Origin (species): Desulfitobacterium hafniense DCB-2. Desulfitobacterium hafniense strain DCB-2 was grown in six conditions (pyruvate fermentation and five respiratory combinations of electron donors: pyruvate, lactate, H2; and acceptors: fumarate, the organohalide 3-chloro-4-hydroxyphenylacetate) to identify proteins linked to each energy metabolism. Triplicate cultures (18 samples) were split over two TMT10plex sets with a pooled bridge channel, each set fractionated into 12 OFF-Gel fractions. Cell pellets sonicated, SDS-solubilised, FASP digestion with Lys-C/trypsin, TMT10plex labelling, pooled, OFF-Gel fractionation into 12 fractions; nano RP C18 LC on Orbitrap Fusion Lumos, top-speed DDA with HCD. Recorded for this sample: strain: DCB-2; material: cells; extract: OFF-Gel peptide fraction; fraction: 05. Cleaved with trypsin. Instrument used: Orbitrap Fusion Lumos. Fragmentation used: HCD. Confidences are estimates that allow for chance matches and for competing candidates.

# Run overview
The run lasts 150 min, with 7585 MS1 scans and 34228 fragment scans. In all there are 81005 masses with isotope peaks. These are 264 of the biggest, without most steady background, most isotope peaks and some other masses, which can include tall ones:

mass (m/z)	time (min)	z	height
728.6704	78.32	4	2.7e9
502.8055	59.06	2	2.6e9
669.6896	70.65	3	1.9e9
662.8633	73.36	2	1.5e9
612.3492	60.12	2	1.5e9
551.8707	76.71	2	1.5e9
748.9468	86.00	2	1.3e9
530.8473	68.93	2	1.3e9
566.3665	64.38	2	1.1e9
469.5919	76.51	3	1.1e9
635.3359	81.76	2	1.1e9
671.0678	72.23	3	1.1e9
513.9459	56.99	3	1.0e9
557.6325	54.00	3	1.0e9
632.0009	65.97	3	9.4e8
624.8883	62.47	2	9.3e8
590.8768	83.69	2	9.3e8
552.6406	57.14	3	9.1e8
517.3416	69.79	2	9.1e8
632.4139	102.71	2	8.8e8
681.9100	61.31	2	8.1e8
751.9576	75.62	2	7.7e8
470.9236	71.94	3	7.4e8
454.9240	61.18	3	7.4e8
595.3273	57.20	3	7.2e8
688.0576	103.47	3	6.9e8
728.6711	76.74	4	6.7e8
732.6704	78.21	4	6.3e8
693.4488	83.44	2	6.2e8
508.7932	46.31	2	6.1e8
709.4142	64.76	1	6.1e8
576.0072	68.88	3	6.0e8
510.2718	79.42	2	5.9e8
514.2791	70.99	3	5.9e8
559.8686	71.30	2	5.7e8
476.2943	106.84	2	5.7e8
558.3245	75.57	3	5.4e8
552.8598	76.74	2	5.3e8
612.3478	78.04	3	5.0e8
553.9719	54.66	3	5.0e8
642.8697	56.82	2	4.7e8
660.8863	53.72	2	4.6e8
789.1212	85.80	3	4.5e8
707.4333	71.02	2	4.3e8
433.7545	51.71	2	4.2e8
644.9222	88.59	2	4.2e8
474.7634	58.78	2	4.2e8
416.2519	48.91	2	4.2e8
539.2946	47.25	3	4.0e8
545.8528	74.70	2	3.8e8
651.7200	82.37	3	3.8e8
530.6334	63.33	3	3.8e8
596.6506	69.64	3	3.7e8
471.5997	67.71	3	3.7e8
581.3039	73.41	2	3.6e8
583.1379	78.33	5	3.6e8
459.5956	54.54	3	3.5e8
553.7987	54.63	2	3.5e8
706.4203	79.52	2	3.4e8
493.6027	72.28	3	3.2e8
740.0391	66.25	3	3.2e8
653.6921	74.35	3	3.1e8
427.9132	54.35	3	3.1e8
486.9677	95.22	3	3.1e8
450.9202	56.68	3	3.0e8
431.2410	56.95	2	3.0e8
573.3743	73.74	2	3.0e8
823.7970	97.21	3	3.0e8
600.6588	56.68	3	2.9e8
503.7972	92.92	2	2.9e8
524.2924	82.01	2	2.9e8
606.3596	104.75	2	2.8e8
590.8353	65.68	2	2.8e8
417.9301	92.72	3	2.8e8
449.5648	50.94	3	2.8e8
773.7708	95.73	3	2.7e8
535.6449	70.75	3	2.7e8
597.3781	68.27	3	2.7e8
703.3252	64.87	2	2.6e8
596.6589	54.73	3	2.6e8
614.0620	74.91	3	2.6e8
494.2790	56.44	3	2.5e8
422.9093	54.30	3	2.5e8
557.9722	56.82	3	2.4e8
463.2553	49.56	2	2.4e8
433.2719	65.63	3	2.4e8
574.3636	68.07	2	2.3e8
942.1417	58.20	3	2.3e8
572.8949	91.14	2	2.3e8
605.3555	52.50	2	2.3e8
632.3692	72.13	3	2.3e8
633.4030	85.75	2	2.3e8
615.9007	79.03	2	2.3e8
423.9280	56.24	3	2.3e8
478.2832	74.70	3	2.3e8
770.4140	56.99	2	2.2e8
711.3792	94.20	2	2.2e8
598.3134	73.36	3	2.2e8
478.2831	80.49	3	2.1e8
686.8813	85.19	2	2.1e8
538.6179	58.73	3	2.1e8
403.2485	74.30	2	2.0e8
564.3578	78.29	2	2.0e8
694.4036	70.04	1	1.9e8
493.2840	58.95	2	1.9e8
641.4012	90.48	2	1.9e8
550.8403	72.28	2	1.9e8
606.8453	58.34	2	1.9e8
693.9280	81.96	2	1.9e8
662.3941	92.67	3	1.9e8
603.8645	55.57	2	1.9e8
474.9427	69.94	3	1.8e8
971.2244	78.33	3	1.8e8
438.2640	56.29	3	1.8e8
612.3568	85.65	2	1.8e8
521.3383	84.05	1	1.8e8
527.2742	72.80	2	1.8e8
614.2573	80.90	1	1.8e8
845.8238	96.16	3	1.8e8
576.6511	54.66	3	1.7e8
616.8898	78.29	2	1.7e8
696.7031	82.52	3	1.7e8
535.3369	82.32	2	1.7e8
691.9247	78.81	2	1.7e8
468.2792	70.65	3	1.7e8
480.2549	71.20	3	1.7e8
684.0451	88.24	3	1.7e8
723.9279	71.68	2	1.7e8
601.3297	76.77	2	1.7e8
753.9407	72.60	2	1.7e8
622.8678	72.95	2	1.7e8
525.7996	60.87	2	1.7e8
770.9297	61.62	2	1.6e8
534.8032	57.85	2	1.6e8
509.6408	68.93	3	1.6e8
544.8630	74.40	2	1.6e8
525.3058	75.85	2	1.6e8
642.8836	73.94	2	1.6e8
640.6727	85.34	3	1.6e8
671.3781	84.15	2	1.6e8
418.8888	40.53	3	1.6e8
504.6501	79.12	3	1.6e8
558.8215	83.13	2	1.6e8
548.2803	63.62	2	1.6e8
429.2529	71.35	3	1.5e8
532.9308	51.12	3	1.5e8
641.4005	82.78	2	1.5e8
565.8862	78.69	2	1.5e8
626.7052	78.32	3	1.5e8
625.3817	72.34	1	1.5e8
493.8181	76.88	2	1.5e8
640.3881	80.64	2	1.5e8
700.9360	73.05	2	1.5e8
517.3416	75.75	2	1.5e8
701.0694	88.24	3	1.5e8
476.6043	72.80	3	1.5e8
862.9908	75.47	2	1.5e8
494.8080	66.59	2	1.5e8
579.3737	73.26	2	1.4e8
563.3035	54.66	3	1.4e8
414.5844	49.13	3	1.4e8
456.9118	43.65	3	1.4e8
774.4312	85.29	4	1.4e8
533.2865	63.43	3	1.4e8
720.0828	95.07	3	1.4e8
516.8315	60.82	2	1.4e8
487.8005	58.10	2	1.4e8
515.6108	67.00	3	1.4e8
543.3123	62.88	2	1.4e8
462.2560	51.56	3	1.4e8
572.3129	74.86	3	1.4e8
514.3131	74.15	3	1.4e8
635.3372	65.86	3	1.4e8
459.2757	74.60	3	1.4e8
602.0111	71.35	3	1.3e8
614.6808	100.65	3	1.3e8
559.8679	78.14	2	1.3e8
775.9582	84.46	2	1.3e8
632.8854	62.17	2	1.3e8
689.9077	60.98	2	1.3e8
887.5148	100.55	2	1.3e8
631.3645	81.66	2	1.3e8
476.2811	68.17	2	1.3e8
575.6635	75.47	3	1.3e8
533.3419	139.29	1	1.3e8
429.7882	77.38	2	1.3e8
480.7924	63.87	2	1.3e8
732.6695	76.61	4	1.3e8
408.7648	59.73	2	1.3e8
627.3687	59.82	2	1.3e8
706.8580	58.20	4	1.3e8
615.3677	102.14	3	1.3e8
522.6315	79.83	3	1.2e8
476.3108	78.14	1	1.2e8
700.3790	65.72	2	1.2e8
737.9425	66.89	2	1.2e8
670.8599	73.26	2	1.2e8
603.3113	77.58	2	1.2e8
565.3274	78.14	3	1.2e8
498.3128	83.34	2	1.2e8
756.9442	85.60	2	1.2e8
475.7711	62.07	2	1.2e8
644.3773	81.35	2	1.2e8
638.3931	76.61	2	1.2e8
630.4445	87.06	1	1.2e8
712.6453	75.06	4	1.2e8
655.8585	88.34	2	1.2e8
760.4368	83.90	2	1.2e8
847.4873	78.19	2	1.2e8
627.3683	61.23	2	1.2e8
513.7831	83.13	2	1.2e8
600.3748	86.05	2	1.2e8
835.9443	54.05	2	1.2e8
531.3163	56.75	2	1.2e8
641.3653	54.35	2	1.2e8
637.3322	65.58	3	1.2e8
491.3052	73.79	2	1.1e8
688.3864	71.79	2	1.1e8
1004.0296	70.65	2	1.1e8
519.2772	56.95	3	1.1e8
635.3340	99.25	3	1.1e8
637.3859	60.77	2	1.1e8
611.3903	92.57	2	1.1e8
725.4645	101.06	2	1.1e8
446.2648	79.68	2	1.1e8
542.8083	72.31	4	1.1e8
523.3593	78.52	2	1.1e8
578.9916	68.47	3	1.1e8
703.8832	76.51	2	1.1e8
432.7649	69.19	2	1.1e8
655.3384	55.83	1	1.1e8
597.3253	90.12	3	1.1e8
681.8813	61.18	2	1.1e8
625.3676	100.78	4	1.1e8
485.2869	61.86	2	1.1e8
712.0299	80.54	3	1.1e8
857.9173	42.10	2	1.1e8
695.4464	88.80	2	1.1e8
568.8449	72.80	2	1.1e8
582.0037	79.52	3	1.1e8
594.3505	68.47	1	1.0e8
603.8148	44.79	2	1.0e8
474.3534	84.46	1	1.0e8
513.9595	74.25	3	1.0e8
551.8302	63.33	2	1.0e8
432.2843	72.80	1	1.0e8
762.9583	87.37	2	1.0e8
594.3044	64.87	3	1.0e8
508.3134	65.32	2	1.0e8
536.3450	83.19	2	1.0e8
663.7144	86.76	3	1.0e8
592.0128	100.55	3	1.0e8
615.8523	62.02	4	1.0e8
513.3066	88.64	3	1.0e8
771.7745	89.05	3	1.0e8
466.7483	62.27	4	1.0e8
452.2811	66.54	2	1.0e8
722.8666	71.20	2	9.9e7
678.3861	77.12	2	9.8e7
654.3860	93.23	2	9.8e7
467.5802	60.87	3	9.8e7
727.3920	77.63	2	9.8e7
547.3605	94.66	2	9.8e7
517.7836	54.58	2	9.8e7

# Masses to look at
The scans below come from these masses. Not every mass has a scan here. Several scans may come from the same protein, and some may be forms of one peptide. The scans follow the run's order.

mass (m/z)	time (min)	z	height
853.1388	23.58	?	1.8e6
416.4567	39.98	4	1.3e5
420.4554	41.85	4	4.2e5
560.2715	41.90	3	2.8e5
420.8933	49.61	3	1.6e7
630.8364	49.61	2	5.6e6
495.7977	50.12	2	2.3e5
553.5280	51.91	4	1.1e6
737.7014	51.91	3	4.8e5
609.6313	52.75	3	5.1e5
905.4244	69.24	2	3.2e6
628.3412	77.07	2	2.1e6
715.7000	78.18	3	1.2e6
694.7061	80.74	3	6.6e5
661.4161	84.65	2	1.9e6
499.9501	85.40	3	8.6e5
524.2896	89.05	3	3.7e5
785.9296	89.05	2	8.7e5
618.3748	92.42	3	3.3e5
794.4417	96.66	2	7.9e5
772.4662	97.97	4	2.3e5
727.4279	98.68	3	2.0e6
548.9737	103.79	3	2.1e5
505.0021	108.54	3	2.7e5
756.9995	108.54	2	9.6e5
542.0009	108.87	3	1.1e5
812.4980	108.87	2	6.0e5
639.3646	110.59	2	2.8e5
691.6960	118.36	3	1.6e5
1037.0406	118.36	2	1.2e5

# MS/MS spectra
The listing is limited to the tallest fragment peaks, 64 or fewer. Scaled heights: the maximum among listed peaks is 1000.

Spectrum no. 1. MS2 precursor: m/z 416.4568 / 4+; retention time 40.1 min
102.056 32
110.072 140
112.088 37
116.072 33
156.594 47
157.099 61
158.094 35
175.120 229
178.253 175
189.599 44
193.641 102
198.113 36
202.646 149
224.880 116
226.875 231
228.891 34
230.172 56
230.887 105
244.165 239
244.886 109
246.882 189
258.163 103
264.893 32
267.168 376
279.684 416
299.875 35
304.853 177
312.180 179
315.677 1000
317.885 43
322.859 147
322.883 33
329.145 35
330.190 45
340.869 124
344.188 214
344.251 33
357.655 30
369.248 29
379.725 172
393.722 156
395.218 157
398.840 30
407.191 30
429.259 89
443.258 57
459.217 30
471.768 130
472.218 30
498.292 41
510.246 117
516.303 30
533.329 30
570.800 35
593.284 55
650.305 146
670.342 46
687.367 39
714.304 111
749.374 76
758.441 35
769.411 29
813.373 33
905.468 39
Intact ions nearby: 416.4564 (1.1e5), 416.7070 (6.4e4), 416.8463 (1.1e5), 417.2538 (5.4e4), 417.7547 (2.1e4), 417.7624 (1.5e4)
ID: [TMT6plex]-REDGVVGM[Oxidation]DM[Oxidation]HR [0.99]
Source protein: 4Fe-4S ferredoxin iron-sulfur binding domain protein (Dhaf_0259, B8G0Q8)
Fragment ions:
y1	175.12
y2	312.18
y2++	156.59
y3	459.22
b1++	193.64
b2++	258.16
b3++	315.68
b4	687.37
b4++	344.19
b5++	393.72
b6++	443.26
b7++	471.77
y1-NH3	158.09
y3-CH4SO	395.22
y4-CH4SO	510.25
y6-CH4SO	714.30
y7-CH4SO	813.37
b2-NH3	498.29
b4-NH3	670.34
b5-NH3	769.41
E immonium	102.06
H immonium	110.07
R-NH3 immonium	112.09
cleaved tag	230.17

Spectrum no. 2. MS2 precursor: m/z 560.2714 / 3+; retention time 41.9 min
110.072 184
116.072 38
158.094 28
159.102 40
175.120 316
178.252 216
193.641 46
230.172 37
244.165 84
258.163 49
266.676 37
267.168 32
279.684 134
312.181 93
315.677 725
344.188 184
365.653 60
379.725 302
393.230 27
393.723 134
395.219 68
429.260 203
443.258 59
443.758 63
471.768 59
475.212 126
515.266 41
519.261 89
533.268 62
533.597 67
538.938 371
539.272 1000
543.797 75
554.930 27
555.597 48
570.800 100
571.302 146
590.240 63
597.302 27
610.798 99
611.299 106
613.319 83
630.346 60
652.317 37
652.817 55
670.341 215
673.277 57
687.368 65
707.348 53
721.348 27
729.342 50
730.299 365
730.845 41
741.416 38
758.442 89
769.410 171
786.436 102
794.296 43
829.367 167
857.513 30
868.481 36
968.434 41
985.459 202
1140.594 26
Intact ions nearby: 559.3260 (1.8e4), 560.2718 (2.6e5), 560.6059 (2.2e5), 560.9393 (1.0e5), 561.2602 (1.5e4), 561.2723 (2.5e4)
Against scan 1, this peptide measures about 15.99 Da heavier. Recurring here: that scan's b3++, b4, b4++, b5++, b6++, b7++, y1 and y2. Moved by the same mass: scan 1's y3 to 475.21.
ID: [TMT6plex]-REDGVVGM[Oxidation]DM[Dioxidation]HR [0.90]
Source protein: 4Fe-4S ferredoxin iron-sulfur binding domain protein (Dhaf_0259, B8G0Q8)
Fragment ions:
y1	175.12
y2	312.18
y3	475.21
y4	590.24
y6	794.30
b1++	193.64
b2++	258.16
b3	630.35
b3++	315.68
b4	687.37
b4++	344.19
b5	786.44
b5++	393.72
b6++	443.26
b7++	471.77
y1-NH3	158.09
y5-CH4SO	673.28
y6-CH4SO	730.30
y7-CH4SO	829.37
y9-CH4SO	985.46
b3-NH3	613.32
b4-NH3	670.34
b5-NH3	769.41
b6-NH3	868.48
b9-CH4SO	1140.59
a5	758.44
precursor-CH4SO+++	538.94
H immonium	110.07
cleaved tag	230.17
b6++ isotope	443.76

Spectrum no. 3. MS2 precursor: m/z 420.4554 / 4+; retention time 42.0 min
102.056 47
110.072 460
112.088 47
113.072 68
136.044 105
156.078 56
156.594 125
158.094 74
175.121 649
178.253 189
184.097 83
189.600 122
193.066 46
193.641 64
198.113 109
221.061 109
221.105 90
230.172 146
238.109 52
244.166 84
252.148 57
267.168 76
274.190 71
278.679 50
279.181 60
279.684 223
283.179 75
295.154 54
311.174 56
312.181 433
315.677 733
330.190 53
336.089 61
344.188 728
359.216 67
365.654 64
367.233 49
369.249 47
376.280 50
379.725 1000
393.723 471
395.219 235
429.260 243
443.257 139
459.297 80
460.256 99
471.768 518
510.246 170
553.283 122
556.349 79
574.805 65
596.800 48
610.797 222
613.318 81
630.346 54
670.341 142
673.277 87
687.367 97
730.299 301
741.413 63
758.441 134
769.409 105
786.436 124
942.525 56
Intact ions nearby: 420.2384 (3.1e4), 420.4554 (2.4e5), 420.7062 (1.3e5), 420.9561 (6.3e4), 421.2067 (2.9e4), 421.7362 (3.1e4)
The same neutral mass as scan 2, at another charge and at about the same time. A modification may sit on another residue here, which would move the fragments between the two sites. The peaks in common include scan 2's b4, b4++, b5, b5++, b6++, b7++, y1 and y2.
ID: [TMT6plex]-REDGVVGM[Dioxidation]DM[Oxidation]HR [0.90]
Source protein: 4Fe-4S ferredoxin iron-sulfur binding domain protein (Dhaf_0259, B8G0Q8)
Fragment ions:
y1	175.12
y2	312.18
y2++	156.59
b1++	193.64
b3	630.35
b3++	315.68
b4	687.37
b4++	344.19
b5	786.44
b5++	393.72
b6++	443.26
b7	942.53
b7++	471.77
b8++	553.28
b9++	610.80
y1-NH3	158.09
y2-NH3	295.15
y3-CH4SO	395.22
y4-CH4SO	510.25
y5-CH4SO	673.28
y6-CH4SO	730.30
b3-NH3	613.32
b4-NH3	670.34
b5-NH3	769.41
a5	758.44
int GM[Dioxidation]-CO	193.07
int GM[Dioxidation]	221.06
int GM[Dioxidation]D	336.09
E immonium	102.06
H immonium	110.07
R-NH3 immonium	112.09
cleaved tag	230.17

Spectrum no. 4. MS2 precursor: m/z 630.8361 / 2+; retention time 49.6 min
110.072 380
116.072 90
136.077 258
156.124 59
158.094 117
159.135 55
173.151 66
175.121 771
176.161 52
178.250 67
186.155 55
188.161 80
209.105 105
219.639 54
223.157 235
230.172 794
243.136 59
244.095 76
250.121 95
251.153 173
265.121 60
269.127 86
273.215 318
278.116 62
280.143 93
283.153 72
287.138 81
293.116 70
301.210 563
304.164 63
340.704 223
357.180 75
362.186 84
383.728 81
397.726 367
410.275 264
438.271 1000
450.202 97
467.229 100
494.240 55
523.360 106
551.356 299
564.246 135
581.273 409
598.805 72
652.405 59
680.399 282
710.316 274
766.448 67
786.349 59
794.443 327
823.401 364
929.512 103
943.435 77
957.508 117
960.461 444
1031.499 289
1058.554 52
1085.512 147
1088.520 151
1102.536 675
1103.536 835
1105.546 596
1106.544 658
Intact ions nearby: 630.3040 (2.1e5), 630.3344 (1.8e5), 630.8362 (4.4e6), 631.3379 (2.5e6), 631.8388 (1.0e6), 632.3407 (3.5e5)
ID: [TMT6plex]-AHIENYER [0.99]
Source protein: Stage 0 sporulation protein A homolog (Dhaf_2918, B8FYL8)
Fragment ions:
y1	175.12
y2	304.16
y3	467.23
y4	581.27
y5	710.32
y6	823.40
y7	960.46
b1	301.21
b2	438.27
b3	551.36
b4	680.40
b4++	340.70
b5	794.44
b5++	397.73
b6	957.51
y1-NH3	158.09
y2-NH3	287.14
y3-NH3	450.20
y4-NH3	564.25
y7-NH3	943.44
a1	273.22
a2	410.28
a3	523.36
a4	652.41
a5	766.45
a6	929.51
int HI-CO	223.16
int IE	243.14
int EN	244.10
int NY-CO	250.12
int HI	251.15
int YE-CO	265.12
int NY	278.12
int YE	293.12
int IEN	357.18
int HIEN	494.24
H immonium	110.07
Y immonium	136.08
cleaved tag	230.17

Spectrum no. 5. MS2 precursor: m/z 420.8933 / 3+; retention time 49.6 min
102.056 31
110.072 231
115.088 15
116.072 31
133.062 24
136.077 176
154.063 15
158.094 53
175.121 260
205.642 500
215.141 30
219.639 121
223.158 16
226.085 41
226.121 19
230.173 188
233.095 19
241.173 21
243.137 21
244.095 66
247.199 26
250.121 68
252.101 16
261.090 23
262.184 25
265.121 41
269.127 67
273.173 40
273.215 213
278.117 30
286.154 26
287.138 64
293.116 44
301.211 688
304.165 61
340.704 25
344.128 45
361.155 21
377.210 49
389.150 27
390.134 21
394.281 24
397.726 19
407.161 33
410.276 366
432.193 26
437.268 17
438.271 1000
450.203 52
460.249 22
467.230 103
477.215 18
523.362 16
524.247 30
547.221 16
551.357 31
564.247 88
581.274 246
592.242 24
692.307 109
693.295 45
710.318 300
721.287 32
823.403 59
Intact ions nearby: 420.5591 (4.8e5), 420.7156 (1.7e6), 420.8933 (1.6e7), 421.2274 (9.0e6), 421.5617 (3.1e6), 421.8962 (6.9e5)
The same neutral mass as scan 4, in a different charge state and at about the same time. Shared peaks include that scan's b4++, b5++, y1, y2, y3, y4, y5 and y6.
ID: [TMT6plex]-AHIENYER [0.99]
Source protein: Stage 0 sporulation protein A homolog (Dhaf_2918, B8FYL8)
Fragment ions:
y1	175.12
y2	304.17
y3	467.23
y4	581.27
y5	710.32
y6	823.40
b1	301.21
b2	438.27
b2++	219.64
b3	551.36
b4++	340.70
b5++	397.73
y1-NH3	158.09
y2-H2O	286.15
y2-NH3	287.14
y3-NH3	450.20
y4-NH3	564.25
y5-H2O	692.31
y5-NH3	693.30
a1	273.22
a2	410.28
a3	523.36
int IE-CO	215.14
int EN-H2O	226.09
int IE	243.14
int EN	244.10
int NY-CO	250.12
int YE-CO	265.12
int NY	278.12
int YE	293.12
int ENY-H2O	389.15
int ENY	407.16
E immonium	102.06
H immonium	110.07
Y immonium	136.08
cleaved tag	230.17

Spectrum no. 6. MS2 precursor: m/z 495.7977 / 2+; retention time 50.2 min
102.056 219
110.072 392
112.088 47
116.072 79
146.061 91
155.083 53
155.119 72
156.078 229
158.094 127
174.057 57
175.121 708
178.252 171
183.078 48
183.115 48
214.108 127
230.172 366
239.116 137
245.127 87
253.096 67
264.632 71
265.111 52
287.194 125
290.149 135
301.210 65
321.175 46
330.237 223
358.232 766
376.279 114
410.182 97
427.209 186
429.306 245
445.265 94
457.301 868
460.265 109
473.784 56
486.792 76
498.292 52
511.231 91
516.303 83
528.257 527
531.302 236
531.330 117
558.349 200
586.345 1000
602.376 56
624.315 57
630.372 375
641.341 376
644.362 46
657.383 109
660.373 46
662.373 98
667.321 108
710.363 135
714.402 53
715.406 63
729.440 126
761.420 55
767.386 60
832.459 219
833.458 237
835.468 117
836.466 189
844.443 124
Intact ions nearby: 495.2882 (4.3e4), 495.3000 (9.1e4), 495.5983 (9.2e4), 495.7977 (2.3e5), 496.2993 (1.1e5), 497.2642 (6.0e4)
ID: [TMT6plex]-TEAVVSR [0.99]
Source protein: Transcriptional regulator, GntR family (Dhaf_2044, B8FRU3)
Fragment ions:
y1	175.12
y5	531.33
y6	660.37
b2	460.27
b3	531.30
b4	630.37
b5	729.44
y1-NH3	158.09
y2-NH3	245.13
a4	602.38
precursor-H2O++	486.79
E immonium	102.06
R-NH3 immonium	112.09
cleaved tag	230.17

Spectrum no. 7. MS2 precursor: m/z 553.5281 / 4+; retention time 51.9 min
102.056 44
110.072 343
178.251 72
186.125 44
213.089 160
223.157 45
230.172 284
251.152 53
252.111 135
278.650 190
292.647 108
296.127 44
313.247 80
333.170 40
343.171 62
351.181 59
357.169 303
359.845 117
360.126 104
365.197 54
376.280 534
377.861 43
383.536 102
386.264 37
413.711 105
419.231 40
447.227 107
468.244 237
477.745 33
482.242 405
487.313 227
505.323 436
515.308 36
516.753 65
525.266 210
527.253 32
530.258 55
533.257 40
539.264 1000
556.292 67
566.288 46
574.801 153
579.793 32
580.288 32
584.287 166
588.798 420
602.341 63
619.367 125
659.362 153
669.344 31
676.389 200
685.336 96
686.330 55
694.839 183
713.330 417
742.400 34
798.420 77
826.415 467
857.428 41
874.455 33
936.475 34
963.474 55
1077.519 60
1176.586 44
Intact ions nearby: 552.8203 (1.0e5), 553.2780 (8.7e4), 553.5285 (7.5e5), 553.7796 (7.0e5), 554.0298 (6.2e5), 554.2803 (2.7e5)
ID: [TMT6plex]-GC[Carbamidomethyl]HELHNVPDM[Oxidation]GNEK[TMT6plex] [0.99]
Source protein: 4Fe-4S ferredoxin iron-sulfur binding domain protein (Dhaf_0259, B8G0Q8)
Fragment ions:
y1	376.28
y2	505.32
y3	619.37
y4	676.39
b2	447.23
b3	584.29
b3++	292.65
b4	713.33
b4++	357.17
b5	826.42
b5++	413.71
b6	963.47
b6++	482.24
b7	1077.52
b7++	539.26
b7+++	359.85
b8	1176.59
b8++	588.80
b10++	694.84
y2-H2O	487.31
y3-NH3	602.34
y4-NH3	659.36
y6-CH4SO	874.46
b7-H2O++	530.26
b8-H2O++	579.79
b8-NH3++	580.29
b10-NH3++	686.33
a2	419.23
a3	556.29
a4	685.34
a5	798.42
int PD	213.09
int LH-CO	223.16
int LH	251.15
int HN	252.11
int HNV	351.18
int PDM[Oxidation]	360.13
int LHN	365.20
E immonium	102.06
H immonium	110.07
cleaved tag	230.17

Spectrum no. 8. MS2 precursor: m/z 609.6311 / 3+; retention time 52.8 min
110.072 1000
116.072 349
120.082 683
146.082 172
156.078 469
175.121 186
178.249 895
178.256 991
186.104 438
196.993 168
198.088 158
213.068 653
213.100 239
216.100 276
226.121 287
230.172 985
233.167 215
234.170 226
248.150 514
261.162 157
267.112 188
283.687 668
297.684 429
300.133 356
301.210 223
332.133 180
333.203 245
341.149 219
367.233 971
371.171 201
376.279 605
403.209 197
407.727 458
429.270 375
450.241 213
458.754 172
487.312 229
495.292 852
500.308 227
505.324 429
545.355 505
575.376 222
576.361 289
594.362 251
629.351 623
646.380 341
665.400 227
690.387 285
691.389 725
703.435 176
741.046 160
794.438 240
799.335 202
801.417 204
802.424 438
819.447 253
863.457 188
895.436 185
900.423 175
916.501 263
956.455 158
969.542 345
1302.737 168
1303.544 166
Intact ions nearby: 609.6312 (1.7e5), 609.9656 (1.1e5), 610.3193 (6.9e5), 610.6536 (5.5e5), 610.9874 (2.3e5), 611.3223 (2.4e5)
ID: [TMT6plex]-HQVAESFGNEQASGH [0.99]
Source protein: Nucleotide-binding protein Dhaf_4722 (Dhaf_4722, B8FYW5)
Fragment ions:
y1	156.08
y2	213.10
y3	300.13
y4	371.17
y8	799.34
b1	367.23
b2	495.29
b2++	248.15
b3	594.36
b3++	297.68
b4	665.40
b4++	333.20
b5	794.44
b6-H2O	863.46
int ASG-H2O	198.09
int ASG	216.10
H immonium	110.07
F immonium	120.08
cleaved tag	230.17

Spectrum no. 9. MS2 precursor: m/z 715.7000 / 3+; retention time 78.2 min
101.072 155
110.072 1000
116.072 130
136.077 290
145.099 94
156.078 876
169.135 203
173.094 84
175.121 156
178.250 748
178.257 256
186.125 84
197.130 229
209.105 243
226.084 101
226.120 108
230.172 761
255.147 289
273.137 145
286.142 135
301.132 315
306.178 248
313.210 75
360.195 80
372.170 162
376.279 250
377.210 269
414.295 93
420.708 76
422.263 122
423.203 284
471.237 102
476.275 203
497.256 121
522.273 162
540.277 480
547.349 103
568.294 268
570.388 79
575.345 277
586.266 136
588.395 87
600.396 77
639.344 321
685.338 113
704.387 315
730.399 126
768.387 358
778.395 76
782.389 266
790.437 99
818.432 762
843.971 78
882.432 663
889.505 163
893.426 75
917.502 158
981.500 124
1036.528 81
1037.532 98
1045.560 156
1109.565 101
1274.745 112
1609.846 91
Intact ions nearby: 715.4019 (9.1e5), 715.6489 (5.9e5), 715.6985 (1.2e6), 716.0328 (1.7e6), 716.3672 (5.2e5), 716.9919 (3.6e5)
ID: [TMT6plex]-M[Oxidation]YVENVQPVYHAVDVH [0.99]
Source protein: Radical SAM domain protein (Dhaf_4172, B8FTT8)
Fragment ions:
y1	156.08
y2	255.15
y7++	420.71
y9	1036.53
b1	377.21
b2	540.28
b3	639.34
b4	768.39
b5	882.43
b6	981.50
b7	1109.57
y4-H2O++	226.12
y5-H2O	522.27
b2-CH4SO	476.28
b3-CH4SO	575.35
b4-CH4SO	704.39
b5-CH4SO	818.43
b6-CH4SO	917.50
b7-CH4SO	1045.56
int AVD	286.14
int PVY	360.20
int YHA	372.17
int HAVD	423.20
int VYHA	471.24
int PVYH	497.26
int PVYHA	568.29
Q immonium	101.07
H immonium	110.07
Y immonium	136.08
cleaved tag	230.17
y9 isotope	1037.53

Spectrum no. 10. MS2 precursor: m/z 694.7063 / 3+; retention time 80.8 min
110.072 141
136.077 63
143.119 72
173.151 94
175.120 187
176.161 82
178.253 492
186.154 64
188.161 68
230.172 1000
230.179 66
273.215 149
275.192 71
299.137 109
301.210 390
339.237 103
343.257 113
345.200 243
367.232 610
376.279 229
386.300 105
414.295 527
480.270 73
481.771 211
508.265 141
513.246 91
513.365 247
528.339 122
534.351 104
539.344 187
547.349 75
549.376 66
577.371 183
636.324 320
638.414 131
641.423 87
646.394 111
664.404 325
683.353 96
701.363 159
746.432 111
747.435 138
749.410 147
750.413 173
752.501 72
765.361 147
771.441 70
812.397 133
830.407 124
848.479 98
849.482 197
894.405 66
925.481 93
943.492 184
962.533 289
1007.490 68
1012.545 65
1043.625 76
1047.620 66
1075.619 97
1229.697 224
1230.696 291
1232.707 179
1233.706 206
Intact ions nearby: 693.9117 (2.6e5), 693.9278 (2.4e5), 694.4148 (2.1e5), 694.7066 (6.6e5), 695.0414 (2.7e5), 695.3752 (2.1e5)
ID: [TMT6plex]-HPLSPSGGILEGIQM[Dioxidation]ER [0.85]
Source protein: Nucleotide-binding protein Dhaf_4722 (Dhaf_4722, B8FYW5)
Fragment ions:
y1	175.12
y6	765.36
y7	894.41
y8	1007.49
b1	367.23
b3	577.37
b4	664.40
b8	962.53
b8++	481.77
b9	1075.62
b4-H2O	646.39
a1	339.24
a3	549.38
a9	1047.62
int PSGG	299.14
H immonium	110.07
cleaved tag	230.17

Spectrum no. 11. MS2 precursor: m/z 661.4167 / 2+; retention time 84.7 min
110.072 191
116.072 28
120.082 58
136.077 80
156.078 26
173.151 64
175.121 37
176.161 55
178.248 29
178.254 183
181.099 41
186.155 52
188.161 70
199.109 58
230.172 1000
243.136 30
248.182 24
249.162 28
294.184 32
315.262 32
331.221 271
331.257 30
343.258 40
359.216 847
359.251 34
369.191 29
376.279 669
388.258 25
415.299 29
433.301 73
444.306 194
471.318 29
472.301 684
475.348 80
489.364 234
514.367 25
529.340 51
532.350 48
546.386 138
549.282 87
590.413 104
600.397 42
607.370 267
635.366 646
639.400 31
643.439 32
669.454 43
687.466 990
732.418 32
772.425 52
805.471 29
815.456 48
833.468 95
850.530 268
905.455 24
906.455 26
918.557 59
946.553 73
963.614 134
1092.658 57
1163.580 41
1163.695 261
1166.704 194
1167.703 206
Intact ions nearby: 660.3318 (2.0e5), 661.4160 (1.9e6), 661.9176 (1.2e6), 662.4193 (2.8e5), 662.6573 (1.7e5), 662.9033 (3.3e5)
ID: [TMT6plex]-ELYPTIK[TMT6plex] [0.99]
Source protein: Dihydropteroate synthase DHPS (Dhaf_3883, B8FSB1)
Fragment ions:
y1	376.28
y2	489.36
y3	590.41
y4	687.47
y5	850.53
y6	963.61
b1	359.22
b2	472.30
b3	635.37
b4	732.42
b5	833.47
b6	946.55
y1-NH3	359.25
y4-H2O	669.45
b5-H2O	815.46
a1	331.22
a2	444.31
a3	607.37
a5	805.47
a6	918.56
int PT-H2O	181.10
int PT	199.11
Y immonium	136.08
cleaved tag	230.17

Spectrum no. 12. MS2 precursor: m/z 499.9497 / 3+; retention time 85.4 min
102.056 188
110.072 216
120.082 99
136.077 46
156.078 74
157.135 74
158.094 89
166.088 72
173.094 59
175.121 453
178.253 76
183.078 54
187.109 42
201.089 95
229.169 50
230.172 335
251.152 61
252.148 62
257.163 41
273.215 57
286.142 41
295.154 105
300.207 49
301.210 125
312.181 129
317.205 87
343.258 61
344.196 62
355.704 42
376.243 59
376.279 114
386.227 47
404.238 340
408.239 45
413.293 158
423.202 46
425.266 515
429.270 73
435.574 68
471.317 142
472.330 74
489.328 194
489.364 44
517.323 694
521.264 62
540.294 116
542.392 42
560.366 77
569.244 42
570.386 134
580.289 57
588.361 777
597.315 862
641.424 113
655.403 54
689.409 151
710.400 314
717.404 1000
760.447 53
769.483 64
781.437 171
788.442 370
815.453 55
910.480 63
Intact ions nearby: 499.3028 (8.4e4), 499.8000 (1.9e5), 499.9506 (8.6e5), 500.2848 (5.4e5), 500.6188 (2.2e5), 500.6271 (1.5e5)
ID: [TMT6plex]-SSLAEALGDLHR [0.99]
Source protein: Nucleotide-binding protein Dhaf_4722 (Dhaf_4722, B8FYW5)
Fragment ions:
y1	175.12
y2	312.18
y3	425.27
y4	540.29
y5	597.32
y6	710.40
y6++	355.70
y7	781.44
y8	910.48
b1	317.21
b2	404.24
b3	517.32
b4	588.36
b5	717.40
b6	788.44
y1-NH3	158.09
y2-NH3	295.15
y3-NH3	408.24
y5-NH3	580.29
b2-H2O	386.23
a2	376.24
a3	489.33
a4	560.37
a5	689.41
a6	760.45
int AE-CO	173.09
int AE-H2O	183.08
int AE	201.09
int LH	251.15
int LGD	286.14
int GDLH	423.20
E immonium	102.06
H immonium	110.07
cleaved tag	230.17

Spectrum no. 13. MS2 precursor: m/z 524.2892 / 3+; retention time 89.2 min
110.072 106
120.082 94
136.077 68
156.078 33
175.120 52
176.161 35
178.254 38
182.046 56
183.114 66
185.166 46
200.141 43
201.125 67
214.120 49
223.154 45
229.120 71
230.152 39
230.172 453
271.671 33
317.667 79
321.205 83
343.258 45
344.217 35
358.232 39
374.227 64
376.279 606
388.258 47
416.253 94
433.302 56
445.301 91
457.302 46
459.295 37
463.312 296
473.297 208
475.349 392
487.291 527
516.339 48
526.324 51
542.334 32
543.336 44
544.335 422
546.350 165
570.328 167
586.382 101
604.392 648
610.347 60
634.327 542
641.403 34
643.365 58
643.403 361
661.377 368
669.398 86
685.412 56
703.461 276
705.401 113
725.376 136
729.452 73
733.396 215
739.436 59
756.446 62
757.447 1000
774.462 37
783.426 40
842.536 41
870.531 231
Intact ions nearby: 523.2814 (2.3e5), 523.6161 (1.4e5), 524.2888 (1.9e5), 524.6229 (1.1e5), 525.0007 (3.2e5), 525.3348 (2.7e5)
ID: [TMT6plex]-WAM[Oxidation]VIDM[Oxidation]SK[TMT6plex] [0.99]
Source protein: 4Fe-4S ferredoxin iron-sulfur binding domain protein (Dhaf_0259, B8G0Q8)
Fragment ions:
y1	376.28
y2	463.31
y3	610.35
y4	725.38
b1	416.25
b2	487.29
b3	634.33
b4	733.40
y2-H2O	445.30
y2-H2O++	223.15
y3-CH4SO	546.35
y4-CH4SO	661.38
y5-CH4SO	774.46
b3-CH4SO	570.33
b4-CH4SO	669.40
a1	388.26
a2	459.30
a4	705.40
cleaved tag	230.17

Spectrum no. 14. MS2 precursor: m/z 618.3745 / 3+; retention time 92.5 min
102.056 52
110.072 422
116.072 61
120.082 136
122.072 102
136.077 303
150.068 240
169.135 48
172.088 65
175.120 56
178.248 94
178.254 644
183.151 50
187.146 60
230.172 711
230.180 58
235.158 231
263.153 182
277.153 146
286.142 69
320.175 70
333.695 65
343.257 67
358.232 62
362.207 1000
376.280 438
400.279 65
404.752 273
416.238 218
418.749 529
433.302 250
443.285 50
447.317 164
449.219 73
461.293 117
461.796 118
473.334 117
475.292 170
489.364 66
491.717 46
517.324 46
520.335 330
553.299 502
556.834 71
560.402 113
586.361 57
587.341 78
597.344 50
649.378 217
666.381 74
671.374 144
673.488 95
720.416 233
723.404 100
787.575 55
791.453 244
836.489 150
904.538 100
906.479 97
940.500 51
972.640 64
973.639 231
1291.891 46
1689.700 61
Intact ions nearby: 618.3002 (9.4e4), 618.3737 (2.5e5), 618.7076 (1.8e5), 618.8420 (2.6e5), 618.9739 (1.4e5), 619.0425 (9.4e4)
ID: [TMT6plex]-ADHIGLILAAESGK[TMT6plex] [0.99]
Source protein: Aldehyde Dehydrogenase (Dhaf_2634, B8FW48)
Fragment ions:
y1	376.28
y2	433.30
y3	520.34
y4	649.38
y5	720.42
y6	791.45
y7	904.54
b2	416.24
b3	553.30
b3++	277.15
b4	666.38
b4++	333.70
b5	723.40
b5++	362.21
b6	836.49
b6++	418.75
b7++	475.29
E immonium	102.06
H immonium	110.07
cleaved tag	230.17

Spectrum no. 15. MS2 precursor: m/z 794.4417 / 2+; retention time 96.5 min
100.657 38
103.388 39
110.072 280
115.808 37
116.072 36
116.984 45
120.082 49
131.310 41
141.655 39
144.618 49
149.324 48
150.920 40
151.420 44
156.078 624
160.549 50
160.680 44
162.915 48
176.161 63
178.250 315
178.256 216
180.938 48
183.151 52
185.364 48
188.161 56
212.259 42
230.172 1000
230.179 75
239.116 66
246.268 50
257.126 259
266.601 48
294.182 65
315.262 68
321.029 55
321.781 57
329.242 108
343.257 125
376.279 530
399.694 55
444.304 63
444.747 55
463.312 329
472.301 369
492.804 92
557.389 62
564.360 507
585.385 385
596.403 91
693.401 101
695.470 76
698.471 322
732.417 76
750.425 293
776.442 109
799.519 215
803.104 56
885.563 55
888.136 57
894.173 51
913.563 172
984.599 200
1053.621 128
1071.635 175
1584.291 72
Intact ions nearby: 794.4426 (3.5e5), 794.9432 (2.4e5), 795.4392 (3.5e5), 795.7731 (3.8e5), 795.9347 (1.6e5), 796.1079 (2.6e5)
ID: [TMT6plex]-IEIITNASM[Oxidation]LTH [0.99]
Source protein: Radical SAM domain protein (Dhaf_4172, B8FTT8)
Fragment ions:
y1	156.08
y2	257.13
b1	343.26
b2	472.30
b3	585.39
b4	698.47
b5	799.52
b6	913.56
b7	984.60
b8	1071.64
y2-H2O	239.12
b8-H2O	1053.62
a1	315.26
a2	444.30
a3	557.39
a6	885.56
H immonium	110.07
cleaved tag	230.17

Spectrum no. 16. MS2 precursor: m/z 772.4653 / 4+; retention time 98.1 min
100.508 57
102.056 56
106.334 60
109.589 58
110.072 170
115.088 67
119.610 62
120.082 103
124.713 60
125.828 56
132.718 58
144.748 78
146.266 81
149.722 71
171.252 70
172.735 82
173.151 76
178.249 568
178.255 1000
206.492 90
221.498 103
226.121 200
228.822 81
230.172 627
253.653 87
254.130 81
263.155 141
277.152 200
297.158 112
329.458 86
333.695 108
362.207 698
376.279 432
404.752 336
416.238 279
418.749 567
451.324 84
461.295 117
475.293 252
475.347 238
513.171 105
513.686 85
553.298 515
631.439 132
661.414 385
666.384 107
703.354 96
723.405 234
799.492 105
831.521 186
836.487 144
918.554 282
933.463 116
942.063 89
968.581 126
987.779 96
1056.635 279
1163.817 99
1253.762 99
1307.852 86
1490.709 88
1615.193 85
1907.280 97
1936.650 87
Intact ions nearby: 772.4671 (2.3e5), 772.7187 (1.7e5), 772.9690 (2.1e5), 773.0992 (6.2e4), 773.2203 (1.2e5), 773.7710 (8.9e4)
Compared with scan 14, this peptide measures about 1233.73 Da heavier. Recurring here: scan 14's b4, b4++, b5, b5++, b6, b6++, b7++ and y1.
ID: [TMT6plex]-ADHIGLILAAESGK[TMT6plex]PVPQAVGEVK[TMT6plex] [0.99]
Source protein: Aldehyde Dehydrogenase (Dhaf_2634, B8FW48)
Fragment ions:
y1	376.28
y2	475.35
y4	661.41
y6	831.52
y8	1056.64
y14++	942.06
b2	416.24
b3	553.30
b3++	277.15
b4	666.38
b4++	333.70
b5	723.41
b5++	362.21
b6	836.49
b6++	418.75
b7++	475.29
y15-H2O++	968.58
int PQ	226.12
int PQA	297.16
E immonium	102.06
H immonium	110.07
cleaved tag	230.17

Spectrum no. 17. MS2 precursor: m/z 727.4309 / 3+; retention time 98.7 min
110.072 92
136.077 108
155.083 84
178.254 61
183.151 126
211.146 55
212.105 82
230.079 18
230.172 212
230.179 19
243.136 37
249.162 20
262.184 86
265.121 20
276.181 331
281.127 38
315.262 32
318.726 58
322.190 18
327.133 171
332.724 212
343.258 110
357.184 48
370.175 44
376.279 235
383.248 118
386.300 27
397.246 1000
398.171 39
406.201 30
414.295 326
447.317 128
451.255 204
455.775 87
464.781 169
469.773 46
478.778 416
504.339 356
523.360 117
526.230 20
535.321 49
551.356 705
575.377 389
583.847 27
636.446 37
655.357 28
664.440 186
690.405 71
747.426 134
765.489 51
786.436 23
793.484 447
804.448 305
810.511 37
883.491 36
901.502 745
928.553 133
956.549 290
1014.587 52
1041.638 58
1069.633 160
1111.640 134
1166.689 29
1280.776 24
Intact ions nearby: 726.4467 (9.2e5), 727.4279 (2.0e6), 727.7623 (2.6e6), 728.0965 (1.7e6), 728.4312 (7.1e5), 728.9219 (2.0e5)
ID: [TMT6plex]-LAHLEYLPLPGGDAGAK[TMT6plex] [0.99]
Source protein: Carbamoyltransferase (Dhaf_3636, B8FQW6)
Fragment ions:
y1	376.28
y2	447.32
y3	504.34
y4	575.38
y5	690.41
y6	747.43
y7	804.45
y8	901.50
y8++	451.26
y9	1014.59
y10	1111.64
b1	343.26
b2	414.30
b3	551.36
b3++	276.18
b4	664.44
b4++	332.72
b5	793.48
b5++	397.25
b6	956.55
b6++	478.78
b7	1069.63
b7++	535.32
b8	1166.69
b8++	583.85
y7-H2O	786.44
y8-H2O	883.49
b6-H2O++	469.77
a1	315.26
a2	386.30
a3	523.36
a4	636.45
a5	765.49
a6	928.55
a7	1041.64
int PG	155.08
int LP-CO	183.15
int LP	211.15
int PGG	212.11
int GGD	230.08
int LE	243.14
int AHL	322.19
int PGGD	327.13
int PGGDA	398.17
int LEY	406.20
H immonium	110.07
Y immonium	136.08
cleaved tag	230.17

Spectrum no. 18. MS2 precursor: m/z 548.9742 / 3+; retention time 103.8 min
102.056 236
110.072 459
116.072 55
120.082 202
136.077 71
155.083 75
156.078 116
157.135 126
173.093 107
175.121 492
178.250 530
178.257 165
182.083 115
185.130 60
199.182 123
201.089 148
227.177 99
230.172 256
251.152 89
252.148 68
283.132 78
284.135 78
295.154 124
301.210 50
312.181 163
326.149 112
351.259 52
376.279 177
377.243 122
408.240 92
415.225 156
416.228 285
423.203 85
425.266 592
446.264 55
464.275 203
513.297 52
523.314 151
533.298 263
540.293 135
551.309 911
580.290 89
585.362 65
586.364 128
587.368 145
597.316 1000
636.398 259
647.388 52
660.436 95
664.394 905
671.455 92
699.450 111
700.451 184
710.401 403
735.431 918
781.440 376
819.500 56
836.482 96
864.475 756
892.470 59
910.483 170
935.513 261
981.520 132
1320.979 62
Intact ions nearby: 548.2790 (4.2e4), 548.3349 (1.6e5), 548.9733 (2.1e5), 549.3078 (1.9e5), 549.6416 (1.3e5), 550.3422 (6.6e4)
Against scan 12, this peptide measures about 147.07 Da heavier. The peaks in common include scan 12's y1, y2, y3, y4, y5, y6, y7 and y8. Shifted by that mass: that scan's b1 to 464.28 (b2 here), b2 to 551.31 (b3 here), b3 to 664.39 (b4 here), b4 to 735.43 (b5 here), b5 to 864.48 (b6 here).
ID: [TMT6plex]-FSSLAEALGDLHR [0.99]
Source protein: Nucleotide-binding protein Dhaf_4722 (Dhaf_4722, B8FYW5)
Fragment ions:
y1	175.12
y2	312.18
y3	425.27
y4	540.29
y5	597.32
y6	710.40
y7	781.44
y8	910.48
y9	981.52
b1	377.24
b2	464.28
b3	551.31
b4	664.39
b5	735.43
b6	864.48
b7	935.51
y2-NH3	295.15
y3-NH3	408.24
y5-NH3	580.29
y8-H2O	892.47
b2-H2O	446.26
b3-H2O	533.30
a3	523.31
a4	636.40
a6	836.48
int LA-CO	157.14
int AE-CO	173.09
int LA	185.13
int AE	201.09
int LH	251.15
int GDLH	423.20
E immonium	102.06
H immonium	110.07
F immonium	120.08
cleaved tag	230.17

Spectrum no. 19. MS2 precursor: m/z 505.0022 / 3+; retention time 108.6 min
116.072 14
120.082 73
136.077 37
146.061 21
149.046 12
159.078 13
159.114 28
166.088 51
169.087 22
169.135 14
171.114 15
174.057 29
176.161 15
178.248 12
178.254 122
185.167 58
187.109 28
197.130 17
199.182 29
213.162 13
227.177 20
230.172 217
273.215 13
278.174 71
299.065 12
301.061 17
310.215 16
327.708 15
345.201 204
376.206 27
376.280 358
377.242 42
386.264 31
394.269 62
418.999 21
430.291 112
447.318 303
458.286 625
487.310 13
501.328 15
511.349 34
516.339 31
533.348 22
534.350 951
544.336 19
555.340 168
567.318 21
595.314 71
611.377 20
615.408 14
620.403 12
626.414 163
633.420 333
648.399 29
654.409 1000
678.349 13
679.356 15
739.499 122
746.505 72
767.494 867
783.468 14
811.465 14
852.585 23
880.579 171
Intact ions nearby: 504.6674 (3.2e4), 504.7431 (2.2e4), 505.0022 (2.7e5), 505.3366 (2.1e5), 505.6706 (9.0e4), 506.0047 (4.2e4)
ID: [TMT6plex]-DIPVLLVSAK[TMT6plex] [0.99]
Source protein: Stage 0 sporulation protein A homolog (Dhaf_2918, B8FYL8)
Fragment ions:
y1	376.28
y2	447.32
y3	534.35
y4	633.42
y5	746.51
b1	345.20
b2	458.29
b3	555.34
b4	654.41
b5	767.49
b6	880.58
y3-H2O	516.34
y4-H2O	615.41
a4	626.41
a5	739.50
a6	852.59
int SA	159.08
int VS-CO	159.11
int PV-CO	169.14
int VL-CO	185.17
int VS	187.11
int PV	197.13
int LL-CO	199.18
int VL	213.16
int LL	227.18
int IPV	310.22
cleaved tag	230.17

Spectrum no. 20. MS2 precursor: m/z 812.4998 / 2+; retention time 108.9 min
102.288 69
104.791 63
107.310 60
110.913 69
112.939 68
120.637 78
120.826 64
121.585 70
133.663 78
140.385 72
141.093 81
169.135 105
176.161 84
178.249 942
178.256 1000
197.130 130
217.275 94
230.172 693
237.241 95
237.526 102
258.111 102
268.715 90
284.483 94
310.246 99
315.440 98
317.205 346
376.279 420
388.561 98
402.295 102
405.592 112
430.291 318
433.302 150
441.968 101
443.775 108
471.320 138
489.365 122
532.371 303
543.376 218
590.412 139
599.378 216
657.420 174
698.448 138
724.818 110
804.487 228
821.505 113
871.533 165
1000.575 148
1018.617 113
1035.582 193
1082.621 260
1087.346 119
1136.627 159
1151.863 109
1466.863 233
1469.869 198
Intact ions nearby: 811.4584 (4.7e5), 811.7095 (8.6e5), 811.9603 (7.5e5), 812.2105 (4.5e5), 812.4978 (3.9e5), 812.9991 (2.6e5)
ID: [TMT6plex]-SLLNFTETLK[TMT6plex] [0.99]
Source protein: Dihydropteroate synthase DHPS (Dhaf_3883, B8FSB1)
Fragment ions:
y1	376.28
y2	489.37
y3	590.41
b1	317.21
b2	430.29
b3	543.38
b4	657.42
b5	804.49
a2	402.30
cleaved tag	230.17

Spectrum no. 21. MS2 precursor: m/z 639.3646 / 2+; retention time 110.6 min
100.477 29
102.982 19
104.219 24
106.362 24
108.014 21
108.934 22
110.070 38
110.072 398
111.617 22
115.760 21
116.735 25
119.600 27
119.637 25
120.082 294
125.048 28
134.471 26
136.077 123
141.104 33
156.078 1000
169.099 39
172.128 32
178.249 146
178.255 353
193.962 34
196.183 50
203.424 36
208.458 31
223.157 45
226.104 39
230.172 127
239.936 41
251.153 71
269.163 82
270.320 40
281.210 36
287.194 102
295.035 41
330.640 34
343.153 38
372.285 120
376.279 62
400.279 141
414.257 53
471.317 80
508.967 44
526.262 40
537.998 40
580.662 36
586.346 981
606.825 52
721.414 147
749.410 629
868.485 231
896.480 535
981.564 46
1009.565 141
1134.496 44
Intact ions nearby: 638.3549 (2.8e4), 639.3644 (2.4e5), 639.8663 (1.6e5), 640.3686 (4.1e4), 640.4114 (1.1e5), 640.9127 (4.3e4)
ID: [TMT6plex]-GIADYFLLH [0.99]
Source protein: Carbamoyltransferase (Dhaf_3636, B8FQW6)
Fragment ions:
y1	156.08
y2	269.16
b1	287.19
b2	400.28
b3	471.32
b4	586.35
b5	749.41
b6	896.48
b7	1009.57
y2-H2O	251.15
a2	372.29
a5	721.41
a6	868.49
a7	981.56
H immonium	110.07
F immonium	120.08
Y immonium	136.08
cleaved tag	230.17

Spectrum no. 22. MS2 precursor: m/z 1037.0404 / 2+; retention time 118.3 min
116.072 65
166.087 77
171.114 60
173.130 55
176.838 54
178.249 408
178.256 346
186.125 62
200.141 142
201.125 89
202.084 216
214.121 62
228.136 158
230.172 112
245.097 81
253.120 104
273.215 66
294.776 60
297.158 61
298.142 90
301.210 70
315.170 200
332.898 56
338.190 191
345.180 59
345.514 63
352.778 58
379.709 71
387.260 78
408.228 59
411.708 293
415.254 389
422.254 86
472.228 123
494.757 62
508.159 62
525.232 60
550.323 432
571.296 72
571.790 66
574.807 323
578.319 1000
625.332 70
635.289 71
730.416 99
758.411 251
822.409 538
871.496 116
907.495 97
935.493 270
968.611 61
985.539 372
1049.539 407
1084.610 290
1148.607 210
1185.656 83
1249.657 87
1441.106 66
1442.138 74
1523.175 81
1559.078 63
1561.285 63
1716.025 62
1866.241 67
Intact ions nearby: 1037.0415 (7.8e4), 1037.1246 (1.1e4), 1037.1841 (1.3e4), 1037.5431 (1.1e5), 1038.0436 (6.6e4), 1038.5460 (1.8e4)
ID: [TMT6plex]-ANYPM[Oxidation]INVTSGLSNISF [0.95]
Source protein: Dihydropteroate synthase DHPS (Dhaf_0722, B8FW00)
Fragment ions:
y1	166.09
y2	253.12
b1	301.21
b2	415.25
b3	578.32
b5	822.41
b6	935.49
b7	1049.54
b8	1148.61
b9	1249.66
b5-CH4SO	758.41
b6-CH4SO	871.50
b7-CH4SO	985.54
b8-CH4SO	1084.61
b9-CH4SO	1185.66
a1	273.22
a2	387.26
a3	550.32
a6	907.50
int NVT-H2O	297.16
int NVT	315.17
int VTSG	345.18
int PM[Oxidation]IN	472.23
int PM[Oxidation]INV	571.30
cleaved tag	230.17

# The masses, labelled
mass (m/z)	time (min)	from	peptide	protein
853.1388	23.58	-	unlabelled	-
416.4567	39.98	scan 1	[TMT6plex]-REDGVVGM[Oxidation]DM[Oxidation]HR	4Fe-4S ferredoxin iron-sulfur binding domain protein (B8G0Q8)
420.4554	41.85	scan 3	[TMT6plex]-REDGVVGM[Dioxidation]DM[Oxidation]HR	4Fe-4S ferredoxin iron-sulfur binding domain protein (B8G0Q8)
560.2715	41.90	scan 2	[TMT6plex]-REDGVVGM[Oxidation]DM[Dioxidation]HR	4Fe-4S ferredoxin iron-sulfur binding domain protein (B8G0Q8)
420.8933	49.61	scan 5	[TMT6plex]-AHIENYER	Stage 0 sporulation protein A homolog (B8FYL8)
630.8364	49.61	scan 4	[TMT6plex]-AHIENYER	Stage 0 sporulation protein A homolog (B8FYL8)
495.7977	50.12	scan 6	[TMT6plex]-TEAVVSR	Transcriptional regulator, GntR family (B8FRU3)
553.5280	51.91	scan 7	[TMT6plex]-GC[Carbamidomethyl]HELHNVPDM[Oxidation]GNEK[TMT6plex]	4Fe-4S ferredoxin iron-sulfur binding domain protein (B8G0Q8)
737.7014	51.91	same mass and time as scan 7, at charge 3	[TMT6plex]-GC[Carbamidomethyl]HELHNVPDM[Oxidation]GNEK[TMT6plex]	4Fe-4S ferredoxin iron-sulfur binding domain protein (B8G0Q8)
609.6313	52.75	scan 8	[TMT6plex]-HQVAESFGNEQASGH	Dhaf_4722
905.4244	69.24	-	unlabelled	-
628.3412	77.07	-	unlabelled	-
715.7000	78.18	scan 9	[TMT6plex]-M[Oxidation]YVENVQPVYHAVDVH	Radical SAM domain protein (B8FTT8)
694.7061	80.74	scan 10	[TMT6plex]-HPLSPSGGILEGIQM[Dioxidation]ER	Dhaf_4722
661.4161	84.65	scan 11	[TMT6plex]-ELYPTIK[TMT6plex]	Dihydropteroate synthase DHPS (B8FSB1)
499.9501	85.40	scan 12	[TMT6plex]-SSLAEALGDLHR	Dhaf_4722
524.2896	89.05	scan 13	[TMT6plex]-WAM[Oxidation]VIDM[Oxidation]SK[TMT6plex]	4Fe-4S ferredoxin iron-sulfur binding domain protein (B8G0Q8)
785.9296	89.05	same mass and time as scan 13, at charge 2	[TMT6plex]-WAM[Oxidation]VIDM[Oxidation]SK[TMT6plex]	4Fe-4S ferredoxin iron-sulfur binding domain protein (B8G0Q8)
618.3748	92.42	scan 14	[TMT6plex]-ADHIGLILAAESGK[TMT6plex]	Aldehyde Dehydrogenase (B8FW48)
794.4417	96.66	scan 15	[TMT6plex]-IEIITNASM[Oxidation]LTH	Radical SAM domain protein (B8FTT8)
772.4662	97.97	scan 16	[TMT6plex]-ADHIGLILAAESGK[TMT6plex]PVPQAVGEVK[TMT6plex]	Aldehyde Dehydrogenase (B8FW48)
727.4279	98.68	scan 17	[TMT6plex]-LAHLEYLPLPGGDAGAK[TMT6plex]	Carbamoyltransferase (B8FQW6)
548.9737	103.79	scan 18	[TMT6plex]-FSSLAEALGDLHR	Dhaf_4722
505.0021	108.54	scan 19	[TMT6plex]-DIPVLLVSAK[TMT6plex]	Stage 0 sporulation protein A homolog (B8FYL8)
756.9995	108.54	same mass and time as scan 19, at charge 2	[TMT6plex]-DIPVLLVSAK[TMT6plex]	Stage 0 sporulation protein A homolog (B8FYL8)
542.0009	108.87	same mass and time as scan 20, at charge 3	[TMT6plex]-SLLNFTETLK[TMT6plex]	Dihydropteroate synthase DHPS (B8FSB1)
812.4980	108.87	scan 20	[TMT6plex]-SLLNFTETLK[TMT6plex]	Dihydropteroate synthase DHPS (B8FSB1)
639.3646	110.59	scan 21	[TMT6plex]-GIADYFLLH	Carbamoyltransferase (B8FQW6)
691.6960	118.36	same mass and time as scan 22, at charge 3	[TMT6plex]-ANYPM[Oxidation]INVTSGLSNISF	Dihydropteroate synthase DHPS (B8FW00)
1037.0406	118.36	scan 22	[TMT6plex]-ANYPM[Oxidation]INVTSGLSNISF	Dihydropteroate synthase DHPS (B8FW00)

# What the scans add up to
- Scans 1, 2, 3, 7 and 13: 3 peptides of 4Fe-4S ferredoxin iron-sulfur binding domain protein (Dhaf_0259, B8G0Q8). These scans cover residues 51-59, 71-85 and 141-152 of its 264 residues.
- Scans 4, 5 and 19: 2 peptides of Stage 0 sporulation protein A homolog (Dhaf_2918, B8FYL8). These scans cover residues 72-81 and 114-121 of its 232 residues.
- Scans 8, 10, 12 and 18: 4 peptides of Nucleotide-binding protein Dhaf_4722 (Dhaf_4722, B8FYW5). These scans cover residues 71-83, 111-127 and 153-167 of its 297 residues.
- Scans 9 and 15: 2 peptides of Radical SAM domain protein (Dhaf_4172, B8FTT8). These scans cover residues 114-125 and 209-224 of its 338 residues.
- Scans 11 and 20: 2 peptides of Dihydropteroate synthase DHPS (Dhaf_3883, B8FSB1). These scans cover residues 172-181 and 185-191 of its 268 residues.
- Scans 14 and 16: 2 peptides of Aldehyde Dehydrogenase (Dhaf_2634, B8FW48). These scans cover residues 83-106 of its 479 residues.
- Scans 17 and 21: 2 peptides of Carbamoyltransferase (Dhaf_3636, B8FQW6). These scans cover residues 344-352 and 528-544 of its 758 residues.